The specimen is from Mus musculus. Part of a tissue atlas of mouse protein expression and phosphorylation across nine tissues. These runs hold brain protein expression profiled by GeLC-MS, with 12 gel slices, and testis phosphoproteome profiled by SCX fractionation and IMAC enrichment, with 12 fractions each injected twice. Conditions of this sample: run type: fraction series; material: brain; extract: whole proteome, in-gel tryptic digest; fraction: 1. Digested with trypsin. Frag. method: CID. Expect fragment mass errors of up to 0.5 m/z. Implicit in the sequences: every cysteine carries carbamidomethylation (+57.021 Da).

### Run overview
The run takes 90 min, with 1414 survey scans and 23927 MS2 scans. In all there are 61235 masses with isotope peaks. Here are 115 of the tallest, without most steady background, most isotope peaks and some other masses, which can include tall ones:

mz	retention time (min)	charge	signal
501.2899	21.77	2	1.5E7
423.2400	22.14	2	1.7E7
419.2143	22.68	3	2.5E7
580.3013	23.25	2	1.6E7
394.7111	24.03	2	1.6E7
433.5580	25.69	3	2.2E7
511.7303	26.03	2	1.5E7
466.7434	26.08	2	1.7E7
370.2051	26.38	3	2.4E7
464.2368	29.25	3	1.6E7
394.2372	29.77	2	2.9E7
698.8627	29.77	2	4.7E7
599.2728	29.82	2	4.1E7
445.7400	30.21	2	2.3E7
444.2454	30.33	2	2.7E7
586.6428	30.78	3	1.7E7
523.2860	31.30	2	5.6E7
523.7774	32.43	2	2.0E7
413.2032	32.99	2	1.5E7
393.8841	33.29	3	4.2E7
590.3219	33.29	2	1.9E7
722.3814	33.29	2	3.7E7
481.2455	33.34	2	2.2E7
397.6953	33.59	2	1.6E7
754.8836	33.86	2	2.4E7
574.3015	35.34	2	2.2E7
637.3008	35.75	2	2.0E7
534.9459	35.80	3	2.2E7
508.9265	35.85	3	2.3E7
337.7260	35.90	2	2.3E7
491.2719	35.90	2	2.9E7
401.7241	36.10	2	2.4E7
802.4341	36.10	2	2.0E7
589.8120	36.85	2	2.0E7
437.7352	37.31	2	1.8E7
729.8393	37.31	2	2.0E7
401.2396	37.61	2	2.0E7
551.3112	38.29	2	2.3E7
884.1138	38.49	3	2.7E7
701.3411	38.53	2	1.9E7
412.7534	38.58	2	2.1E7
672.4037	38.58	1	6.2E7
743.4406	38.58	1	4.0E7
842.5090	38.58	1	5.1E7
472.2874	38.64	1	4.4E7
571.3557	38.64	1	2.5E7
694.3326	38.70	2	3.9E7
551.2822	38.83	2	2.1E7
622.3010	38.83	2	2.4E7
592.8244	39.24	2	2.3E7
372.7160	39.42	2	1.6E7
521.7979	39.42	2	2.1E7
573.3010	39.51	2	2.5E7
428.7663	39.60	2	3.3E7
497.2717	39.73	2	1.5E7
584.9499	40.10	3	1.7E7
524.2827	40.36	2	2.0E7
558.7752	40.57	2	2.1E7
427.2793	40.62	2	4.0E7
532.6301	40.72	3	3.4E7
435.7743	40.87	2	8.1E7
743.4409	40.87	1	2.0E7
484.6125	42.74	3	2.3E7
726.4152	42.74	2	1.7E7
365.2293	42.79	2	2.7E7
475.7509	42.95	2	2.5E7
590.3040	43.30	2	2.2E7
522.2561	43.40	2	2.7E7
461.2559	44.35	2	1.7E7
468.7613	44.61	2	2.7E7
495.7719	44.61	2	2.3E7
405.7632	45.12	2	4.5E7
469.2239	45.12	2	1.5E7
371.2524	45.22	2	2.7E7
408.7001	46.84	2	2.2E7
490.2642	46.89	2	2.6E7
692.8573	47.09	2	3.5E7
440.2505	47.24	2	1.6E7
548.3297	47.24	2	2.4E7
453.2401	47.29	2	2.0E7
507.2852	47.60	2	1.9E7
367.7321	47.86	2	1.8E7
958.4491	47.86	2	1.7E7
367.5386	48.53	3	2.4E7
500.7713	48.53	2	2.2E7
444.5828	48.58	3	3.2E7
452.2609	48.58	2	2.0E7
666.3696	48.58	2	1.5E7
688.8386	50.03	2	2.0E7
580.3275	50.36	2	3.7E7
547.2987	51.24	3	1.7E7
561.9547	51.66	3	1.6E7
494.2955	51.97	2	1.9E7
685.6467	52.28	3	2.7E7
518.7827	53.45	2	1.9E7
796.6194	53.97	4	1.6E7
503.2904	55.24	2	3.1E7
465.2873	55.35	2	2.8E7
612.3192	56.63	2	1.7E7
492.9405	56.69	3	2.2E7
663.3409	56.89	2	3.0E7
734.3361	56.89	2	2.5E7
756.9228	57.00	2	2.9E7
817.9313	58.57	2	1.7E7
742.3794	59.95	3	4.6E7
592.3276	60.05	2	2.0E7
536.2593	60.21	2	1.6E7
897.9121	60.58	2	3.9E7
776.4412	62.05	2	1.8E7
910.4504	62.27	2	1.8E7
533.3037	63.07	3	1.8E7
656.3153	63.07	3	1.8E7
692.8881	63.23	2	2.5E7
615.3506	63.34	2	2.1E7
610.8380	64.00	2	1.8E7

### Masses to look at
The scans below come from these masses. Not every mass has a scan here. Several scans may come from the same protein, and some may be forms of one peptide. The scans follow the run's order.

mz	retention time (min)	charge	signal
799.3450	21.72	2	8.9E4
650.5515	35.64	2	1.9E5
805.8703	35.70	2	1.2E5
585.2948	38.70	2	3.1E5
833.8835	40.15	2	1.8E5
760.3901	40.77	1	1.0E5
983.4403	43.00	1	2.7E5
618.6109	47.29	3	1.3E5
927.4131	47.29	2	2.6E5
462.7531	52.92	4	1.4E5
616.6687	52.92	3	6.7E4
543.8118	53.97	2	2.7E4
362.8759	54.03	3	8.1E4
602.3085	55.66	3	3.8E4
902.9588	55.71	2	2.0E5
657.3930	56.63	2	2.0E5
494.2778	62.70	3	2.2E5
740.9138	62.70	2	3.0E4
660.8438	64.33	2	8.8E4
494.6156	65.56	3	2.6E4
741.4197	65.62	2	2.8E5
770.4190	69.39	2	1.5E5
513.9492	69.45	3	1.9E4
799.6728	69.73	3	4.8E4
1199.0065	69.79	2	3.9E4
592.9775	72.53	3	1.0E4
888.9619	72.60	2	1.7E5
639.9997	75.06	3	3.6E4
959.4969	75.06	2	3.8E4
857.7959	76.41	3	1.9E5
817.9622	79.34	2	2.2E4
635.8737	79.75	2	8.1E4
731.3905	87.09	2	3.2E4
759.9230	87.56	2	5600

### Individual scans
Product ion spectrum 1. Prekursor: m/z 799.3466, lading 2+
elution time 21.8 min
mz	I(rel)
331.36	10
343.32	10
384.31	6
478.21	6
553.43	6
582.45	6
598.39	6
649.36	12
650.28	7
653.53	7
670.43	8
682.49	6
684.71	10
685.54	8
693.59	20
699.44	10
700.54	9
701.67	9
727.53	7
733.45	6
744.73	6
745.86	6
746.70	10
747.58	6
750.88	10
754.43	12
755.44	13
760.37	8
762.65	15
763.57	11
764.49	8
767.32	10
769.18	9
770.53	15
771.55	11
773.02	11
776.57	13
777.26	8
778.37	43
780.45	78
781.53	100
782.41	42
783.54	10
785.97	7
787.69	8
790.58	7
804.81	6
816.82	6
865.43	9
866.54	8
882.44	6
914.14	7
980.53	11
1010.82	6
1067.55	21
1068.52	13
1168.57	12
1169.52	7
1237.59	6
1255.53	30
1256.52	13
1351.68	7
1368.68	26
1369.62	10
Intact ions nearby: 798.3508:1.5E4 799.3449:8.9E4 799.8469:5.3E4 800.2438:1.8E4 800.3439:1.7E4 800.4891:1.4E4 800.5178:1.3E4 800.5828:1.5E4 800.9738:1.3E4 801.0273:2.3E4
Peak assignments:
478.21,y4
649.36,y6 +GN
778.37,y7 +E
865.43,y8 +S
980.53,y9 +D
1067.55,y10 +S
1168.57,y11 +T
1255.53,y12 +S
1368.68,y13 +L
343.32,b3 +TQL
733.45,b7
760.37,y7-H2O
1237.59,y12-H2O
1351.68,y13-NH3
790.58,precursor-H2O++
650.28,y6 isotope
1068.52,y10 isotope
1169.52,y11 isotope
1256.52,y12 isotope
1369.62,y13 isotope
Potential peptides:
1. TQLSTSDSEGNSDEK (very high, 99%)

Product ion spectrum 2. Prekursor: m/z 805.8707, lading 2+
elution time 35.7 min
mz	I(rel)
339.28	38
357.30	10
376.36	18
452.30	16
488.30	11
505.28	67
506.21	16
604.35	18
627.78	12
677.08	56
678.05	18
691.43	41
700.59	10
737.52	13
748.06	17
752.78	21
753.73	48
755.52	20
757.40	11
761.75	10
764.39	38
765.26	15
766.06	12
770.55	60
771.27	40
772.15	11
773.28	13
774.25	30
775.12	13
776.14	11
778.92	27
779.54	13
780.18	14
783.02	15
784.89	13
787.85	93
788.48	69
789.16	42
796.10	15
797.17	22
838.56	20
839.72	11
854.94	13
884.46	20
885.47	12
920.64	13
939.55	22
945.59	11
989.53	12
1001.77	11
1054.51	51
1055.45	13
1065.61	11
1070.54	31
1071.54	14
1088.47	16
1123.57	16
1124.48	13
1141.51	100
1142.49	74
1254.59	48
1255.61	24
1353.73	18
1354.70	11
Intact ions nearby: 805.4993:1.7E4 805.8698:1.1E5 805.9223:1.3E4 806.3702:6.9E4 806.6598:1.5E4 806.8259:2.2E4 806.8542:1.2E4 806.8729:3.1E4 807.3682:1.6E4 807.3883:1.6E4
Peak assignments:
376.36,y3 +NSR
505.28,y4 +E
604.35,y5 +V
691.43,y6 +S
838.56,y7 +M[Oxidation]
939.55,y8 +T
1054.51,y9 +D
1141.51,y10 +S
1254.59,y11 +L
1353.73,y12 +V
357.30,b3 +EQV
773.28,b7
488.30,y4-NH3
1123.57,y10-H2O
339.28,b3-H2O
452.30,b4-H2O
989.53,b9-H2O
1088.47,b10-H2O
797.17,precursor-H2O++
506.21,y4 isotope
839.72,y7 isotope
1055.45,y9 isotope
1142.49,y10 isotope
1255.61,y11 isotope
1354.70,y12 isotope
Potential peptides:
1. EQVLSDTM[Oxidation]SVENSR (very high, 99%)

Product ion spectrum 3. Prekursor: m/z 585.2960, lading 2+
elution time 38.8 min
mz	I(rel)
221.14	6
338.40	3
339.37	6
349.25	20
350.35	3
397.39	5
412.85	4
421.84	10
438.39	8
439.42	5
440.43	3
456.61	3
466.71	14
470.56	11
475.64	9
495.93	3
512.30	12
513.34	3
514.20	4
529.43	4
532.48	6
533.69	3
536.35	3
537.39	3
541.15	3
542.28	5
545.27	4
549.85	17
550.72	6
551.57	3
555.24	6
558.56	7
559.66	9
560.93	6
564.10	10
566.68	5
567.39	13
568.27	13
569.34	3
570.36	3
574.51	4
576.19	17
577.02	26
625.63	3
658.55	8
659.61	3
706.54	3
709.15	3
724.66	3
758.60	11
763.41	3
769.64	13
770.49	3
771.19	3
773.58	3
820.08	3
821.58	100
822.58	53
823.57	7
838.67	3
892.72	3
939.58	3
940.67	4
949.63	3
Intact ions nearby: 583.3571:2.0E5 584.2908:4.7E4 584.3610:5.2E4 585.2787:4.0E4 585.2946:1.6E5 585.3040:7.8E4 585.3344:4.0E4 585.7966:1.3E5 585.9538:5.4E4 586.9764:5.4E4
Peak assignments:
397.39,y3 +YSK
512.30,y4 +D
821.58,y7 +PVI
949.63,y8 +Q
475.64,y8++
221.14,b2 +YG
349.25,b3 +Q
545.27,b5 +PV
658.55,b6 +I
773.58,b7 +D
706.54,y6-H2O
576.19,precursor-H2O++
350.35,b3 isotope
513.34,y4 isotope
659.61,b6 isotope
822.58,y7 isotope
Potential peptides:
1. YGQPVIDYSK (very high, 99%)

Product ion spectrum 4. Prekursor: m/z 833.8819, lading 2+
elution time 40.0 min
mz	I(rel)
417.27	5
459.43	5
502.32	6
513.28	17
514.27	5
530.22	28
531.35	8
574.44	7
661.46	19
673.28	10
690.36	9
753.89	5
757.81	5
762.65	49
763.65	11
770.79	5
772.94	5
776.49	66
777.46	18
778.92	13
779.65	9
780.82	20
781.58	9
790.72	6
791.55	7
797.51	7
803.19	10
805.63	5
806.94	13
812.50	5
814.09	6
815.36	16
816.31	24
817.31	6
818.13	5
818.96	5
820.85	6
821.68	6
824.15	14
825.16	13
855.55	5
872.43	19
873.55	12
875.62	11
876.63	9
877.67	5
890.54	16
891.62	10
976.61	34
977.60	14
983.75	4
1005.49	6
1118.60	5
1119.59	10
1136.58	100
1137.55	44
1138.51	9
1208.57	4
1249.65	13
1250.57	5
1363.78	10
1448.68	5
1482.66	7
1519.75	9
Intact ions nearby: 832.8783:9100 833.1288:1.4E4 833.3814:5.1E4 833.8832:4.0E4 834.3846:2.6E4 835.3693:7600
Peak assignments:
459.43,y4
574.44,y5 +D
661.46,y6 +S
776.49,y7 +D
875.62,y8 +V
976.61,y9 +T
1136.58,y10 +C
1249.65,y11 +I
1363.78,y12 +N
762.65,y13++ +C
417.27,b4
530.22,b5 +I
690.36,b6 +C
791.55,b7 +T
890.54,b8 +V
1005.49,b9 +D
1448.68,b13
1519.75,b14 +A
1118.60,y10-H2O
1119.59,y10-NH3
513.28,b5-NH3
673.28,b6-NH3
872.43,b8-H2O
502.32,a5
514.27,b5-NH3 isotope
531.35,b5 isotope
777.46,y7 isotope
891.62,b8 isotope
977.60,y9 isotope
1137.55,y10 isotope
1250.57,y11 isotope
Potential peptides:
1. AACNICTVDSDQLAK with an M+1 precursor (very high, 99%)

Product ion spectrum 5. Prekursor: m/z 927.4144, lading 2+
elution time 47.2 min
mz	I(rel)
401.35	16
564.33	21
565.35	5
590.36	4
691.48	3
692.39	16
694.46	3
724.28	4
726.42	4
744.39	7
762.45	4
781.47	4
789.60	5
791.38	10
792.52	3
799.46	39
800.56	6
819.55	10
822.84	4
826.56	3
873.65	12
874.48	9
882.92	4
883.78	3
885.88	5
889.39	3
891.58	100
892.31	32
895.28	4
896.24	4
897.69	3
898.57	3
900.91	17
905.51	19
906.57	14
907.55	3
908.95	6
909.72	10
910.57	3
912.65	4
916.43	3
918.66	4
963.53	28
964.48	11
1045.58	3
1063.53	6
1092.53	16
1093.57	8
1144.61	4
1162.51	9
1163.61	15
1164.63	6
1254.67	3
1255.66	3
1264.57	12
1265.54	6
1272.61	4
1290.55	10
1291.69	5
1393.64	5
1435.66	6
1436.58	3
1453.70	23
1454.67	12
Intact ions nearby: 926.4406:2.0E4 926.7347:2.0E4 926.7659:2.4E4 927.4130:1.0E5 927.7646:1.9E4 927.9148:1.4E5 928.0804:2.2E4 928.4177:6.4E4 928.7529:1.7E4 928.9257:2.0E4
Peak assignments:
401.35,y3 +PER
564.33,y4 +Y
692.39,y5 +Q
791.38,y6 +V
963.53,y8 +GD
1092.53,y9 +E
1163.61,y10 +A
1264.57,y11 +T
1393.64,y12 +E
590.36,b5
691.48,b6 +T
762.45,b7 +A
891.58,b8 +E
1063.53,b10 +GD
1162.51,b11 +V
1290.55,b12 +Q
1453.70,b13 +Y
889.39,y7-NH3
744.39,b7-H2O
1045.58,b10-H2O
1144.61,b11-H2O
1272.61,b12-H2O
1435.66,b13-H2O
565.35,y4 isotope
792.52,y6 isotope
964.48,y8 isotope
1093.57,y9 isotope
1164.63,y10 isotope
1265.54,y11 isotope
1291.69,b12 isotope
1454.67,b13 isotope
Potential peptides:
1. SPFEETAEGDVQYPER (very high, 99%)

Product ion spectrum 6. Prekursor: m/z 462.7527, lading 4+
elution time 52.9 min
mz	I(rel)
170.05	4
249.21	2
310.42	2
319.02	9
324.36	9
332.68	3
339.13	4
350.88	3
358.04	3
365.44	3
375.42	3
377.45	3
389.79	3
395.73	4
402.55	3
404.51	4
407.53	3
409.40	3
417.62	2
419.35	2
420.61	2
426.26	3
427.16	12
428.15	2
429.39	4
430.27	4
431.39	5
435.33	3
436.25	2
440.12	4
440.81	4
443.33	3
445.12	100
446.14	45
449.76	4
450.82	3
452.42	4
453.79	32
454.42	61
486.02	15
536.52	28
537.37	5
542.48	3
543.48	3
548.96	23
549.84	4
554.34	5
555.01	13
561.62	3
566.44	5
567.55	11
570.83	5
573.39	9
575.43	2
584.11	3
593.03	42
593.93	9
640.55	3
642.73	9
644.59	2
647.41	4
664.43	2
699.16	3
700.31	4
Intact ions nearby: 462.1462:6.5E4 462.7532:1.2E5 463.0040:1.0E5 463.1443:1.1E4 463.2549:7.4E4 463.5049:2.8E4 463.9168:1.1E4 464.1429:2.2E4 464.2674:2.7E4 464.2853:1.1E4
Peak assignments:
429.39,y4
566.44,y5 +H
486.02,y8++ +YIQ
324.36,y8+++
536.52,y9++ +T
593.03,y10++ +L
642.73,y11++ +V
555.01,y14+++ +QHL
664.43,b5
Potential peptides:
1. WQHLVLTYIQHPQGK (very high, 99%)

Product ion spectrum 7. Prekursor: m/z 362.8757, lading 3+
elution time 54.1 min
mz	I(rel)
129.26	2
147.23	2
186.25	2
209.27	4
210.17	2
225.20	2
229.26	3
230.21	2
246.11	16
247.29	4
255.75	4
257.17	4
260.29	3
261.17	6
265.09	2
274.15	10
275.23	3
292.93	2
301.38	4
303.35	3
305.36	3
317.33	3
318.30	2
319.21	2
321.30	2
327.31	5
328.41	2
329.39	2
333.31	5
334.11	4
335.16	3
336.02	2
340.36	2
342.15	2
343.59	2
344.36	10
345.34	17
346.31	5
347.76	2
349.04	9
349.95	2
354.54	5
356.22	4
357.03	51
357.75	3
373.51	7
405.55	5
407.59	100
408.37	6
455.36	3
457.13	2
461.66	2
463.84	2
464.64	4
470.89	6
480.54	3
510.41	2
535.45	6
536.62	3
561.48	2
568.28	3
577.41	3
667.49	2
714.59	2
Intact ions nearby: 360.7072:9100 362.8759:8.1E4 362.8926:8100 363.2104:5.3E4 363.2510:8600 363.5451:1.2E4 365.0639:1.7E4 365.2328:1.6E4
Peak assignments:
147.23,y1 +K
260.29,y2 +L
510.41,y4 +HI
407.59,y7++ +VGF
274.15,b2 +CI
577.41,b5 +VGF
246.11,a2
345.34,a3
349.04,b6-H2O++ or y6-H2O++
357.03,precursor-H2O+++
Potential peptides:
1. CIVGFHILK (very high, 99%)

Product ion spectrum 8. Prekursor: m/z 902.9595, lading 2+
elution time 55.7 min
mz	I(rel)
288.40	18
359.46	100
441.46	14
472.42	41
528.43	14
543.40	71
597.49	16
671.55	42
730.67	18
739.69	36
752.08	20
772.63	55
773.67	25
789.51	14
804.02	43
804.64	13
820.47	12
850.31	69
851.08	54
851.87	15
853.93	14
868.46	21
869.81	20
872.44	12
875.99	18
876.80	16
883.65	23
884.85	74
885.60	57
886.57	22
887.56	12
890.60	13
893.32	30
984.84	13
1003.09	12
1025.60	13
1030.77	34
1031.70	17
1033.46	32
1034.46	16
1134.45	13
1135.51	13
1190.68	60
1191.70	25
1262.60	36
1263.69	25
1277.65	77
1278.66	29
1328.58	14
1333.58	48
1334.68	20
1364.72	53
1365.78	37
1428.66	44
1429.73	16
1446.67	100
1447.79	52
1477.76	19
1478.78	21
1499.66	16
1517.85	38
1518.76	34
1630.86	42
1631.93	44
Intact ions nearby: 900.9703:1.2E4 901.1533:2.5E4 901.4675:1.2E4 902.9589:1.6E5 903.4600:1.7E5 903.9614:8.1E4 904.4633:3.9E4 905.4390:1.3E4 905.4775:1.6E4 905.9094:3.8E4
Peak assignments:
288.40,y2 +LR
359.46,y3 +A
472.42,y4 +L
543.40,y5 +A
671.55,y6 +Q
772.63,y7 +T
1030.77,y9 +EE
1190.68,y10 +C
1277.65,y11 +S
1364.72,y12 +S
1477.76,y13 +L
739.69,y13++
804.02,y14++ +E
441.46,b4
528.43,b5 +S
1033.46,b9
1134.45,b10 +T
1262.60,b11 +Q
1333.58,b12 +A
1446.67,b13 +L
1517.85,b14 +A
1630.86,b15 +L
883.65,y8-H2O
730.67,y13-H2O++
597.49,b6-H2O
773.67,y7 isotope
1031.70,y9 isotope
1034.46,b9 isotope
1191.70,y10 isotope
1263.69,b11 isotope
1278.66,y11 isotope
1334.68,b12 isotope
1365.78,y12 isotope
1447.79,b13 isotope
1478.78,y13 isotope
1518.76,b14 isotope
1631.93,b15 isotope
Potential peptides:
1. VVELSSCEETQALALR (very high, 99%)

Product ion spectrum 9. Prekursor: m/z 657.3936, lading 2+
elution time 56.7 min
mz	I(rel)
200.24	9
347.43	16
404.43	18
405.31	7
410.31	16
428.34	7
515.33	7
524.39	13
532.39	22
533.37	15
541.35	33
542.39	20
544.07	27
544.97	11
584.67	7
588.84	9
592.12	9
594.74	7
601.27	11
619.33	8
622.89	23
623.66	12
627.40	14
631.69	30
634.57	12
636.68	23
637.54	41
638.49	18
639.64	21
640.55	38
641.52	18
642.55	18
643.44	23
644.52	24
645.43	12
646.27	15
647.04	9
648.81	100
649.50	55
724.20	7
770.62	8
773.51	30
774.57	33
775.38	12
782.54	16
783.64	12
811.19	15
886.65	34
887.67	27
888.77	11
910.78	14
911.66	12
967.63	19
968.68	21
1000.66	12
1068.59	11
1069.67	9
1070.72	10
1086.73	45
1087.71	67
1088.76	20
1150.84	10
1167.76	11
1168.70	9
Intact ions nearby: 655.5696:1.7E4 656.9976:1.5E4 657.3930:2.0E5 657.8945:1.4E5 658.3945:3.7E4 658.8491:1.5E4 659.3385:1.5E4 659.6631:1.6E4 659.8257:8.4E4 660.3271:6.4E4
Peak assignments:
347.43,y3 +TVK
404.43,y4 +G
532.39,y5 +Q
773.51,y7 +IQ
886.65,y8 +L
1086.73,y10 +SL
544.07,y10++
428.34,b4
541.35,b5 +L
782.54,b7 +IQ
967.63,b9 +QG
1068.59,b10 +T
1167.76,b11 +V
515.33,y5-NH3
643.44,y6-NH3
410.31,b4-H2O
524.39,b5-NH3
200.24,a2
648.81,precursor-H2O++
1168.70,b11 isotope
Potential peptides:
1. NISLLIQQGTVK (very high, 99%)

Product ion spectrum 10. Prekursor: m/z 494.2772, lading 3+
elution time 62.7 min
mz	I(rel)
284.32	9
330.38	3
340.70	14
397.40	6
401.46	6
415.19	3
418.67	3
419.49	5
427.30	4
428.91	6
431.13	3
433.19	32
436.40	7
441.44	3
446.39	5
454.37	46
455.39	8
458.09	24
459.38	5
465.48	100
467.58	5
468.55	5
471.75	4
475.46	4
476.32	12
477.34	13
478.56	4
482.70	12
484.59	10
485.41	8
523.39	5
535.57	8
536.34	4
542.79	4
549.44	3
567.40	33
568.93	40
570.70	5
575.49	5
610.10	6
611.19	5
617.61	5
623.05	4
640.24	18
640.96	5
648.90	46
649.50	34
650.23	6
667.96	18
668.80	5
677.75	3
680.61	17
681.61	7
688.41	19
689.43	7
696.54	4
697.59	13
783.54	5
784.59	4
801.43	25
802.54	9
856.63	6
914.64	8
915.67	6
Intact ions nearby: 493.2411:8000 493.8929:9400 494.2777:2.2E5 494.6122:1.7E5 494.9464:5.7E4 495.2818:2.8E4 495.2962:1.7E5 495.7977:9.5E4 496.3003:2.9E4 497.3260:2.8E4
Peak assignments:
284.32,y2 +HK
454.37,y4 +GI
567.40,y5 +L
680.61,y6 +L
340.70,y6++
568.93,y10++
648.90,y11++ +C
433.19,y11+++
697.59,y12++ +P
465.48,y12+++
446.39,b4
688.41,b6 +EI
801.43,b7 +L
914.64,b8 +L
458.09,b8++
667.96,b12++
455.39,y4 isotope
681.61,y6 isotope
689.43,b6 isotope
802.54,b7 isotope
915.67,b8 isotope
Potential peptides:
1. SPCTEILLLGIHK (very high, 99%)

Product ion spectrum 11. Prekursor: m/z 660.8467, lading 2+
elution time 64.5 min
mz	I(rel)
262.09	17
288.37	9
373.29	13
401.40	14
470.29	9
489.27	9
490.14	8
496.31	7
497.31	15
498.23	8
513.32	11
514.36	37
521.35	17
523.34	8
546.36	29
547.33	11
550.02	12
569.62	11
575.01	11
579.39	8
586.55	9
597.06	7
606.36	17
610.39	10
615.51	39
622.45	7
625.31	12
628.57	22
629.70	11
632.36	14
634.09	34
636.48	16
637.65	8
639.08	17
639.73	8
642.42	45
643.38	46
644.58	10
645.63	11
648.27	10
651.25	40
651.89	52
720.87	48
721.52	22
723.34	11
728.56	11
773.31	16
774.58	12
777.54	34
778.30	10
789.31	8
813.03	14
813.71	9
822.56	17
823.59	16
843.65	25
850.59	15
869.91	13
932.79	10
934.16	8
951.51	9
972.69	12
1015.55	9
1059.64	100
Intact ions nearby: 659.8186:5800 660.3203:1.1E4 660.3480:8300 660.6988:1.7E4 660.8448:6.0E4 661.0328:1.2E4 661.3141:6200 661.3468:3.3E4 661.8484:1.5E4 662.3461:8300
Peak assignments:
288.37,y2 +LR
401.40,y3 +L
514.36,y4 +L
615.51,y5 +T
728.56,y6 +L
843.65,y7 +D
972.69,y8 +E
1059.64,y9 +S
610.39,y10++ +C
262.09,b2 +TC
496.31,y4-H2O
789.31,b7-H2O
1015.55,b9-H2O
651.89,precursor-H2O++
Potential peptides:
1. TCSEDLTLLLR (very high, 99%)

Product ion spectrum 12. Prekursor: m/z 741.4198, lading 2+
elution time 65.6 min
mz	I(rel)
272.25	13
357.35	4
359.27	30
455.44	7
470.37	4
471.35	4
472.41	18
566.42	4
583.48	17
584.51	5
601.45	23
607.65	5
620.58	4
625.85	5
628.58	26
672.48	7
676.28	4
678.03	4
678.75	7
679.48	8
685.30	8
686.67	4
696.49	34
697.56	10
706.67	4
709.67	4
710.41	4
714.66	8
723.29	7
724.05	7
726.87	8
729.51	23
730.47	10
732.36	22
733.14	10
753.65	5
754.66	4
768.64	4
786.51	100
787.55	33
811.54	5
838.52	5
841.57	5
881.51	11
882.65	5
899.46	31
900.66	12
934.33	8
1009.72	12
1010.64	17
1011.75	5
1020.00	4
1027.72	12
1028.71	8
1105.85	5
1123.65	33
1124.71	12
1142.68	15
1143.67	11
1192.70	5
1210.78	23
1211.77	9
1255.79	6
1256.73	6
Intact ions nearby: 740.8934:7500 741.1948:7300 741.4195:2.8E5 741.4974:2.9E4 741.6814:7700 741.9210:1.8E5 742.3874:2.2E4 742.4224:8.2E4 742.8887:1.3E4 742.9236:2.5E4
Peak assignments:
272.25,y2 +PR
359.27,y3 +S
472.41,y4 +L
601.45,y5 +E
672.48,y6 +A
729.51,y7 +G
786.51,y8 +G
899.46,y9 +L
1027.72,y10 +Q
1142.68,y11 +D
1255.79,y12 +L
628.58,y12++
583.48,b5
696.49,b6 +L
753.65,b7 +G
881.51,b9 +GA
1010.64,b10 +E
1123.65,b11 +L
1210.78,b12 +S
768.64,y8-H2O
1009.72,y10-H2O
566.42,b5-NH3
679.48,b6-NH3
1105.85,b11-H2O
1192.70,b12-H2O
732.36,precursor-H2O++
584.51,b5 isotope
697.56,b6 isotope
730.47,y7 isotope
787.55,y8 isotope
900.66,y9 isotope
1011.75,b10 isotope
1028.71,y10 isotope
1143.67,y11 isotope
1211.77,b12 isotope
Potential peptides:
1. LLLDQLGGAELSPR (very high, 99%)

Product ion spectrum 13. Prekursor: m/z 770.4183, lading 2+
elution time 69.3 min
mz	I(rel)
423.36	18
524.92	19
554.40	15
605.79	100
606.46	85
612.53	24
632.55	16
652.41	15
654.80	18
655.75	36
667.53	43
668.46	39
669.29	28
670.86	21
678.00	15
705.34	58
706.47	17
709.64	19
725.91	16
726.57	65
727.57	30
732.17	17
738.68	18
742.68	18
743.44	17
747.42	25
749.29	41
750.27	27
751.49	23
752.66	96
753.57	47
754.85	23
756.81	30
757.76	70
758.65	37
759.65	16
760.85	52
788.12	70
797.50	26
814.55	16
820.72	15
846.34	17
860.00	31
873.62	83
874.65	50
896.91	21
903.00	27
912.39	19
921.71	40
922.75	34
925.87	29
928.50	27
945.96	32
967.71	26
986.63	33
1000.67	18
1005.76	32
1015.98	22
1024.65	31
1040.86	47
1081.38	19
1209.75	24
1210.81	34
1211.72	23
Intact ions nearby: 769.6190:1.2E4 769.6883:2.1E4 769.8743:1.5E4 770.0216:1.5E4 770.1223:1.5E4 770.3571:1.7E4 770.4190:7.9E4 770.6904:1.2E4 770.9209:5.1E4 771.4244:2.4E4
Peak assignments:
612.53,y5
726.57,y6 +N
873.62,y7 +F
986.63,y8 +I
632.55,y10++ +NY
554.40,b4
667.53,b5 +I
814.55,b6 +F
928.50,b7 +N
797.50,b6-NH3
727.57,y6 isotope
874.65,y7 isotope
Potential peptides:
1. LYNYIFNPVLQR (high, 90%)

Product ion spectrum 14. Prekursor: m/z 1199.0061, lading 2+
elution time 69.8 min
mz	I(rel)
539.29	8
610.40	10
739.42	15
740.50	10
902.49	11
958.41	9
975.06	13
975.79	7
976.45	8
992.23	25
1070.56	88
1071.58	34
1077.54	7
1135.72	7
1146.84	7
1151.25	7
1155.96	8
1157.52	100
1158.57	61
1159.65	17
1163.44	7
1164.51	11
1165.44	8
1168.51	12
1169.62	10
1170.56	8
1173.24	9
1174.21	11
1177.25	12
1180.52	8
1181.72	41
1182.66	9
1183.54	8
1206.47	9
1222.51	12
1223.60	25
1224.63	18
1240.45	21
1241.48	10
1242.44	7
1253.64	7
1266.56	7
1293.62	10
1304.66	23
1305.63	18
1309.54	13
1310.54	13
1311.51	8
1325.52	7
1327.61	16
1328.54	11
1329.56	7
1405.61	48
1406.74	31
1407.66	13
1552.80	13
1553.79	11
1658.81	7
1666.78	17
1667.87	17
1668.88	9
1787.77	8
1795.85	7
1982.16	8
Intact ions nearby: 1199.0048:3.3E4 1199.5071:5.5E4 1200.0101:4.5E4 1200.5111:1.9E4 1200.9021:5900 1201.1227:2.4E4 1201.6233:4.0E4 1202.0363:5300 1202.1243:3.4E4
Peak assignments:
539.29,y4
610.40,y5 +A
739.42,y6 +E
902.49,y7 +Y
1070.56,y9 +PA
1157.52,y10 +S
1304.66,y11 +F
1405.61,y12 +T
1552.80,y13 +F
1666.78,y14 +N
1795.85,y15 +E
1240.45,b10
1327.61,b11 +S
1658.81,b14 +PAY
1787.77,b15 +E
1222.51,b10-H2O
1223.60,b10-NH3
1309.54,b11-H2O
1071.58,y9 isotope
1158.57,y10 isotope
1224.63,b10-NH3 isotope
1241.48,b10 isotope
1305.63,y11 isotope
1328.54,b11 isotope
1406.74,y12 isotope
1553.79,y13 isotope
1667.87,y14 isotope
Potential peptides:
1. NADDWENFTFSPAYEASYNR (very high, 99%)

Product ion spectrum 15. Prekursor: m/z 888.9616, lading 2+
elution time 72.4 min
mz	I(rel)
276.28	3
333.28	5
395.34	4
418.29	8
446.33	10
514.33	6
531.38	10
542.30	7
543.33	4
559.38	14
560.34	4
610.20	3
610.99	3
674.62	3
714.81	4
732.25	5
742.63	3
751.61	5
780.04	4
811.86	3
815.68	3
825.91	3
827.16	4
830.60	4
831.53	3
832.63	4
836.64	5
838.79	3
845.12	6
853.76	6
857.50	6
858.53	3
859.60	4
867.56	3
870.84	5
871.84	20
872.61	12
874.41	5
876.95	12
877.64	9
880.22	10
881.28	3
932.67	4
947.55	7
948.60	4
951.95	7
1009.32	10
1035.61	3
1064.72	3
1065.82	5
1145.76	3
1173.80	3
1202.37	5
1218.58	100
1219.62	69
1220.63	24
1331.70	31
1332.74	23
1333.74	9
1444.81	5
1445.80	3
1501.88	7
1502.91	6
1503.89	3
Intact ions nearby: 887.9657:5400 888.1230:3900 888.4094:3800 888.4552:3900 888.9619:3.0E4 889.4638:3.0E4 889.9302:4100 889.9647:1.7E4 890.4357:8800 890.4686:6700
Peak assignments:
947.55,y8
1331.70,y12
1501.88,y14 +GI
751.61,y14++
276.28,b2 +FQ
830.60,b8
542.30,b5-NH3
418.29,a4
531.38,a5
859.60,a9
446.33,y3 or b4
559.38,b5 or y4
1218.58,y11 or b12
880.22,precursor-H2O++
948.60,y8 isotope
1332.74,y12 isotope
1502.91,y14 isotope
Potential peptides:
1. FQGILPSSGSEDLLWK (very high, 99%)

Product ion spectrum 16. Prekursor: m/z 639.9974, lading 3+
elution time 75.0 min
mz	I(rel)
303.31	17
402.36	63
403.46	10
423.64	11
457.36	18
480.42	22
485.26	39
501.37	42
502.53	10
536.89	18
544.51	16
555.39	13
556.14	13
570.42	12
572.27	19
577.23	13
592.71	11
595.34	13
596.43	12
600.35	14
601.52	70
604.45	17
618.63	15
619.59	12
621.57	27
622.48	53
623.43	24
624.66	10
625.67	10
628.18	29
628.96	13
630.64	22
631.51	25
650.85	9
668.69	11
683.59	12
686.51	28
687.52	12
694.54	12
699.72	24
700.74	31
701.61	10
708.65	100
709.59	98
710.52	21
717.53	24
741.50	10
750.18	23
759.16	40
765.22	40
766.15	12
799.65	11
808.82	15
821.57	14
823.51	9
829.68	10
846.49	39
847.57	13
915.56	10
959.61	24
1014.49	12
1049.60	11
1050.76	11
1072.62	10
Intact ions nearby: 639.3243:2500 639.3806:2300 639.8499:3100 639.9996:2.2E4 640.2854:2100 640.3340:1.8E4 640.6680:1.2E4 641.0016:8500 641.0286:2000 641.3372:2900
Peak assignments:
303.31,y2 +QR
402.36,y3 +V
501.37,y4 +V
686.51,y6 +NA
846.49,y7 +C
544.51,y9++ +QL
601.52,y10++ +N
650.85,y11++ +V
708.65,y12++ +D
765.22,y13++ +I
821.57,y14++ +L
717.53,b6
1072.62,b9 +NQL
536.89,b9++
759.16,b13++
555.39,y5-NH3
799.65,b14-H2O++
480.42,y8++ or b8++
959.61,y8 or b8
403.46,y3 isotope
502.53,y4 isotope
687.52,y6 isotope
847.57,y7 isotope
Potential peptides:
1. EFLIDVNQLCNAVVQR (very high, 99%)

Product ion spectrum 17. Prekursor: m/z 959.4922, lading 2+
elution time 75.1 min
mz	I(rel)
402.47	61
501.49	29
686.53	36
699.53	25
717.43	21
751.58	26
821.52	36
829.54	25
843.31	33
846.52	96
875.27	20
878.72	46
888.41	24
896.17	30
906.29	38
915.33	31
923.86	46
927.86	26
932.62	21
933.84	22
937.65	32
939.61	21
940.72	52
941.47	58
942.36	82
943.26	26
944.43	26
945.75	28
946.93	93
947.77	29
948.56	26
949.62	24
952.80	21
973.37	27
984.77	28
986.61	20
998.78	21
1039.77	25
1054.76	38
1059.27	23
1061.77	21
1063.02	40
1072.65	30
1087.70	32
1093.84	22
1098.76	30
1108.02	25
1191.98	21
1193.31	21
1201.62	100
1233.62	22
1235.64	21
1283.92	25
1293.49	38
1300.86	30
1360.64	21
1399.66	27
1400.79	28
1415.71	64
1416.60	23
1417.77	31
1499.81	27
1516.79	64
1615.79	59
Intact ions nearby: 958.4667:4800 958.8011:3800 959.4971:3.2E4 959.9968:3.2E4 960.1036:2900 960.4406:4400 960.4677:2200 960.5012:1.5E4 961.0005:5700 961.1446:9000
The same neutral mass as scan 16, at another charge and at about the same time. Shared peaks include scan 16's b6, b9, y3, y4, y6, y7 and y14++.
Peak assignments:
402.47,y3 +VQR
501.49,y4 +V
686.53,y6 +NA
846.52,y7 +C
1087.70,y9 +QL
1201.62,y10 +N
1300.86,y11 +V
1415.71,y12 +D
821.52,y14++ +LI
717.43,b6
1072.65,b9 +NQL
1417.77,b12 +CNA
1516.79,b13 +V
1615.79,b14 +V
829.54,y7-NH3
699.53,b6-H2O
941.47,b8-H2O
1399.66,b12-H2O
1400.79,b12-NH3
1499.81,b13-NH3
1416.60,y12 isotope
Potential peptides:
1. EFLIDVNQLCNAVVQR (very high, 99%)

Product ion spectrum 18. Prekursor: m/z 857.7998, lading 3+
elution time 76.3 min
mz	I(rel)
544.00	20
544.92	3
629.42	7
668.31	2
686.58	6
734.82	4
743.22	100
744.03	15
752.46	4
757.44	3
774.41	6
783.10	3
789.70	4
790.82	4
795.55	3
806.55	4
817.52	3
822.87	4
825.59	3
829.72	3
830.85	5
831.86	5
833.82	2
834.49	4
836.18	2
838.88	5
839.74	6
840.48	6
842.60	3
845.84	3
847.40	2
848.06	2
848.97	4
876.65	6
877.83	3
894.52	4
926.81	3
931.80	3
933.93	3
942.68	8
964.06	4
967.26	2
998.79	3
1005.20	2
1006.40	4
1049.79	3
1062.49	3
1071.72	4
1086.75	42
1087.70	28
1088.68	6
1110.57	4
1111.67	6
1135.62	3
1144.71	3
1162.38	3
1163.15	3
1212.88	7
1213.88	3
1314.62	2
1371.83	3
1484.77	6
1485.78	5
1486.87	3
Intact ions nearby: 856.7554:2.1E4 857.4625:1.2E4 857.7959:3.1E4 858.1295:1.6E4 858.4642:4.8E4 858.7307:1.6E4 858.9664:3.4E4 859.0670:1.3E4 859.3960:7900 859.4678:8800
Peak assignments:
876.65,y8
1086.75,y10 +PL
544.00,y10++
894.52,b8
1110.57,b10 +TD
629.42,b11++ +F
1371.83,b12 +N
1484.77,b13 +L
743.22,b13++
848.06,b15++ +PL
877.83,y8 isotope
1087.70,y10 isotope
1485.78,b13 isotope
Potential peptides:
1. IPVQEQQATDFNLPLSSDIILTK with an M+1 precursor (high, 90%)

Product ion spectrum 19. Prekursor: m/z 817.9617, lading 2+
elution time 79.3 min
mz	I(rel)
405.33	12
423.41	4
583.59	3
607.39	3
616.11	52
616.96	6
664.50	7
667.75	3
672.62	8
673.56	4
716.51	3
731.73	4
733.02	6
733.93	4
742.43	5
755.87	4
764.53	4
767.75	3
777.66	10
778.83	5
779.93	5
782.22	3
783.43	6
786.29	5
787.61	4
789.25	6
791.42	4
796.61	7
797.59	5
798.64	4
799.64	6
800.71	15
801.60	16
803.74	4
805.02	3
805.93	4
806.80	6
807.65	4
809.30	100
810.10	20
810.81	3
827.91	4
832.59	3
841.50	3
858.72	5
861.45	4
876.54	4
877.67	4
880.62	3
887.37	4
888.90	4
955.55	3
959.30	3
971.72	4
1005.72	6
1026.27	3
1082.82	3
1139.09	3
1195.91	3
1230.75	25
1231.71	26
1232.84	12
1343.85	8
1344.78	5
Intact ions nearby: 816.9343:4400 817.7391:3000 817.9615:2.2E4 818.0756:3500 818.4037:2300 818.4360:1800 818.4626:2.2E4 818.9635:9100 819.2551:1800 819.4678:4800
Peak assignments:
423.41,y3 +YLK
664.50,y5 +QI
777.66,y6 +L
1005.72,y8 +EV
1230.75,y10 +PQ
616.11,y10++
1343.85,y11 +L
405.33,b3 +QYL
971.72,b8
742.43,b6-NH3
841.50,b7-NH3
809.30,precursor-H2O++
778.83,y6 isotope
1344.78,y11 isotope
Potential peptides:
1. QYLPQEVLQIYLK (very high, 99%)

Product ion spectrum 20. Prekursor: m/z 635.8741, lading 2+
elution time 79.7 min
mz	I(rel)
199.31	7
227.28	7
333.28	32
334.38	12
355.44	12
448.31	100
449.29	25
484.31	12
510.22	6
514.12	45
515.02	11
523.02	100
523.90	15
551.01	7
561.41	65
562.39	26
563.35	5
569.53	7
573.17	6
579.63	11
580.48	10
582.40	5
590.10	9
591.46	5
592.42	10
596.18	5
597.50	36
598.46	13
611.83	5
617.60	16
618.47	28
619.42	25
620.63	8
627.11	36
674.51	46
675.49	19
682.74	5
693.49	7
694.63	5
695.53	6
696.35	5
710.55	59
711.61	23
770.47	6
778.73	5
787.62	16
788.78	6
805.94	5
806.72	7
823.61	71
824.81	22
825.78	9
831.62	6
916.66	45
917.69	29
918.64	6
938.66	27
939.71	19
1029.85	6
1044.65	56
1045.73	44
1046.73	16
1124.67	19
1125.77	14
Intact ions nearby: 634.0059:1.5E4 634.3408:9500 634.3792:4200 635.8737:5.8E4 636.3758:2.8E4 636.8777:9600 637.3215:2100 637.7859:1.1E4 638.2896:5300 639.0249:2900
Peak assignments:
333.28,y2 +WK
448.31,y3 +D
561.41,y4 +L
674.51,y5 +L
787.62,y6 +L
916.66,y7 +E
1044.65,y8 +Q
523.02,y8++
579.63,y9++ +L
227.28,b2 +LL
355.44,b3 +Q
484.31,b4 +E
597.50,b5 +L
710.55,b6 +L
823.61,b7 +L
938.66,b8 +D
1124.67,b9 +W
770.47,y6-NH3
693.49,b6-NH3
806.72,b7-NH3
199.31,a2
569.53,a5
627.11,precursor-H2O++
449.29,y3 isotope
562.39,y4 isotope
598.46,b5 isotope
675.49,y5 isotope
711.61,b6 isotope
788.78,y6 isotope
917.69,y7 isotope
939.71,b8 isotope
1045.73,y8 isotope
1125.77,b9 isotope
Potential peptides:
1. LLQELLLDWK (very high, 99%)

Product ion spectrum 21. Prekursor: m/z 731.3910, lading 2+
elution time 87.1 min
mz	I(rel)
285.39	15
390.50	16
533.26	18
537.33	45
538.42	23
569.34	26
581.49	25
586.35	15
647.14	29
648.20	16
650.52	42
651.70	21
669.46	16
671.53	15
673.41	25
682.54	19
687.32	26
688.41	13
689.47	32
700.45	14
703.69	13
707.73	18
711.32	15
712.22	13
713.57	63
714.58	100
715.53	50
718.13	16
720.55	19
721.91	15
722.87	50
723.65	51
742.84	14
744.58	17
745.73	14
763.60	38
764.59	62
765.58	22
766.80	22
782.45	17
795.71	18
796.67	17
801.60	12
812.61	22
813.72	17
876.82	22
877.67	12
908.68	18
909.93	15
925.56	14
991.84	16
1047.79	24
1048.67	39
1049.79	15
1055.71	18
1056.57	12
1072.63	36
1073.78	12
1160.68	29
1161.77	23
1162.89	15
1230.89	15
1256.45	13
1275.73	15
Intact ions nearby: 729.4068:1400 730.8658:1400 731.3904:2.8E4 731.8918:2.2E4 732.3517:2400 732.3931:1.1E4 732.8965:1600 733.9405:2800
Peak assignments:
390.50,y4
537.33,y5 +F
650.52,y6 +L
763.60,y7 +L
876.82,y8 +L
1047.79,y10 +GN
1160.68,y11 +L
1275.73,y12 +D
586.35,b5
812.61,b7 +LL
925.56,b8 +L
1072.63,b9 +F
569.34,b5-NH3
682.54,b6-NH3
908.68,b8-NH3
1055.71,b9-NH3
722.87,precursor-H2O++
651.70,y6 isotope
877.67,y8 isotope
1056.57,b9-NH3 isotope
1073.78,b9 isotope
1161.77,y11 isotope
Potential peptides:
1. WDLGNLLLFN[Deamidated]GAK (high, 85%)

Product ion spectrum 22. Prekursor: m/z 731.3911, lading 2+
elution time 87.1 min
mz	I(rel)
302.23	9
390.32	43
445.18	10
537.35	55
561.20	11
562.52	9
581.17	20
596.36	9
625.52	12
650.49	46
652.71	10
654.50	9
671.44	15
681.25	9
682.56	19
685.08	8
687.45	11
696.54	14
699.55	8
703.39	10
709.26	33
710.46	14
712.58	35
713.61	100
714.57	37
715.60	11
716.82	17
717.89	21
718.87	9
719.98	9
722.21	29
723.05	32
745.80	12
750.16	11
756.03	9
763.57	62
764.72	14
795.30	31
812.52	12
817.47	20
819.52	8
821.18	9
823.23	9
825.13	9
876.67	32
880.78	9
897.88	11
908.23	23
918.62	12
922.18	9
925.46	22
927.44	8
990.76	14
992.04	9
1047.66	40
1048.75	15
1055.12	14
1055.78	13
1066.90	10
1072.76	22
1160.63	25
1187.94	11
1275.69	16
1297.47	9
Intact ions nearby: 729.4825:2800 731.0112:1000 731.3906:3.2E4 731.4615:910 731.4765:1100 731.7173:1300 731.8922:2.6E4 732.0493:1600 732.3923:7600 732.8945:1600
The same precursor as scan 21 and at about the same time. The peaks in common include scan 21's y4, y5, y6, y7, y8, y10, y11 and y12.
Peak assignments:
390.32,y4
537.35,y5 +F
650.49,y6 +L
763.57,y7 +L
876.67,y8 +L
990.76,y9 +N
1047.66,y10 +G
1160.63,y11 +L
581.17,y11++
1275.69,y12 +D
302.23,b2 +WD
699.55,b6
812.52,b7 +L
925.46,b8 +L
1072.76,b9 +F
764.72,y7 isotope
1048.75,y10 isotope
Potential peptides:
1. WDLGNLLLFN[Deamidated]GAK (high, 95%)

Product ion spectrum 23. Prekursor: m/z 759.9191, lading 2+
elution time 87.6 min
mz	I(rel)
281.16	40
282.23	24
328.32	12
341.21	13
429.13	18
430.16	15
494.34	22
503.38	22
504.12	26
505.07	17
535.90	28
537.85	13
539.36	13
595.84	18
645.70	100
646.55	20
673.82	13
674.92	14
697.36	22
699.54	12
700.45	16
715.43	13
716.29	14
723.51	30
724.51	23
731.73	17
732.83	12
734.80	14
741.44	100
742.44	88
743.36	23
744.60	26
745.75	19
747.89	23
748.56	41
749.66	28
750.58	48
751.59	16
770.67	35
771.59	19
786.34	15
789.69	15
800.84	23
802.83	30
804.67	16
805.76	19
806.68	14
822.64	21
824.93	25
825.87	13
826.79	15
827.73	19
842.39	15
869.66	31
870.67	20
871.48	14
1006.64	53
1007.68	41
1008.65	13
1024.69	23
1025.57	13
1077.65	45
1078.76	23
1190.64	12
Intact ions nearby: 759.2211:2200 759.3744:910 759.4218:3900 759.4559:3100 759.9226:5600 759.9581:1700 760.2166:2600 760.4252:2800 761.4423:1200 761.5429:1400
Peak assignments:
770.67,y6
869.66,y7 +V
1006.64,y8 +H
1077.65,y9 +A
539.36,y9++
1190.64,y10 +L
645.70,y11++ +V
328.32,b3 +LDV
748.56,b7
1024.69,b9 +FE
494.34,y4 or b5-H2O
750.58,precursor-H2O++
771.59,y6 isotope
870.67,y7 isotope
1007.68,y8 isotope
1025.57,b9 isotope
1078.76,y9 isotope
Potential peptides:
1. LDVLAHVFESFLK with an M+1 precursor (very high, 99%)

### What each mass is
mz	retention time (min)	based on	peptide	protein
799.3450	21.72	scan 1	TQLSTSDSEGNSDEK	Lyst
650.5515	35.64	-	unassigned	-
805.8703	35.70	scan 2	EQVLSDTM[Oxidation]SVENSR	Lyst
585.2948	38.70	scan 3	YGQPVIDYSK	Lyst
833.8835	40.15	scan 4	AACNICTVDSDQLAK with an M+1 precursor	Lyst
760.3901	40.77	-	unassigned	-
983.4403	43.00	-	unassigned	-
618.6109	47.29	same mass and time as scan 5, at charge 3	SPFEETAEGDVQYPER	Lyst
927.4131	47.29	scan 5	SPFEETAEGDVQYPER	Lyst
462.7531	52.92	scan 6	WQHLVLTYIQHPQGK	Lyst
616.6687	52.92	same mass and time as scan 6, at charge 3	WQHLVLTYIQHPQGK	Lyst
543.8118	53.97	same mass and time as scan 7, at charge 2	CIVGFHILK	Lyst
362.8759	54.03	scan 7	CIVGFHILK	Lyst
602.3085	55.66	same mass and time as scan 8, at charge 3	VVELSSCEETQALALR	Lyst
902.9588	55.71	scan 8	VVELSSCEETQALALR	Lyst
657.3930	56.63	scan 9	NISLLIQQGTVK	Lyst
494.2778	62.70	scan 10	SPCTEILLLGIHK	Lyst
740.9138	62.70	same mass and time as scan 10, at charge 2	SPCTEILLLGIHK	Lyst
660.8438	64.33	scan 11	TCSEDLTLLLR	a variant or close relative of Lyst
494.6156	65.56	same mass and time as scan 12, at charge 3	LLLDQLGGAELSPR	a variant or close relative of Lyst
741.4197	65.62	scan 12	LLLDQLGGAELSPR	a variant or close relative of Lyst
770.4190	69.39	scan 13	LYNYIFNPVLQR	Lyst
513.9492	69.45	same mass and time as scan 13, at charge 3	LYNYIFNPVLQR	Lyst
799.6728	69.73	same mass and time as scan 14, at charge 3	NADDWENFTFSPAYEASYNR	Lyst
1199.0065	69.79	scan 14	NADDWENFTFSPAYEASYNR	Lyst
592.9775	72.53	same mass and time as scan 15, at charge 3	FQGILPSSGSEDLLWK	Lyst
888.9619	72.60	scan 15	FQGILPSSGSEDLLWK	Lyst
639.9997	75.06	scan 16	EFLIDVNQLCNAVVQR	Lyst
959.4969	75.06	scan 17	EFLIDVNQLCNAVVQR	Lyst
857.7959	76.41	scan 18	IPVQEQQATDFNLPLSSDIILTK with an M+1 precursor	Lyst
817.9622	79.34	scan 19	QYLPQEVLQIYLK	Lyst
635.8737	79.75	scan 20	LLQELLLDWK	Lyst
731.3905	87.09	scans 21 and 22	WDLGNLLLFN[Deamidated]GAK	Lyst
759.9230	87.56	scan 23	LDVLAHVFESFLK with an M+1 precursor	Lyst

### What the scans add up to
- Scans 1, 2, 3, 4, 5, 6, 7, 8, 9, 10, 11, 12, 13, 14, 15, 16, 17, 18, 19, 20, 21, 22 and 23: 21 peptides of Lysosomal-trafficking regulator (Lyst, P97412) or of its close relatives.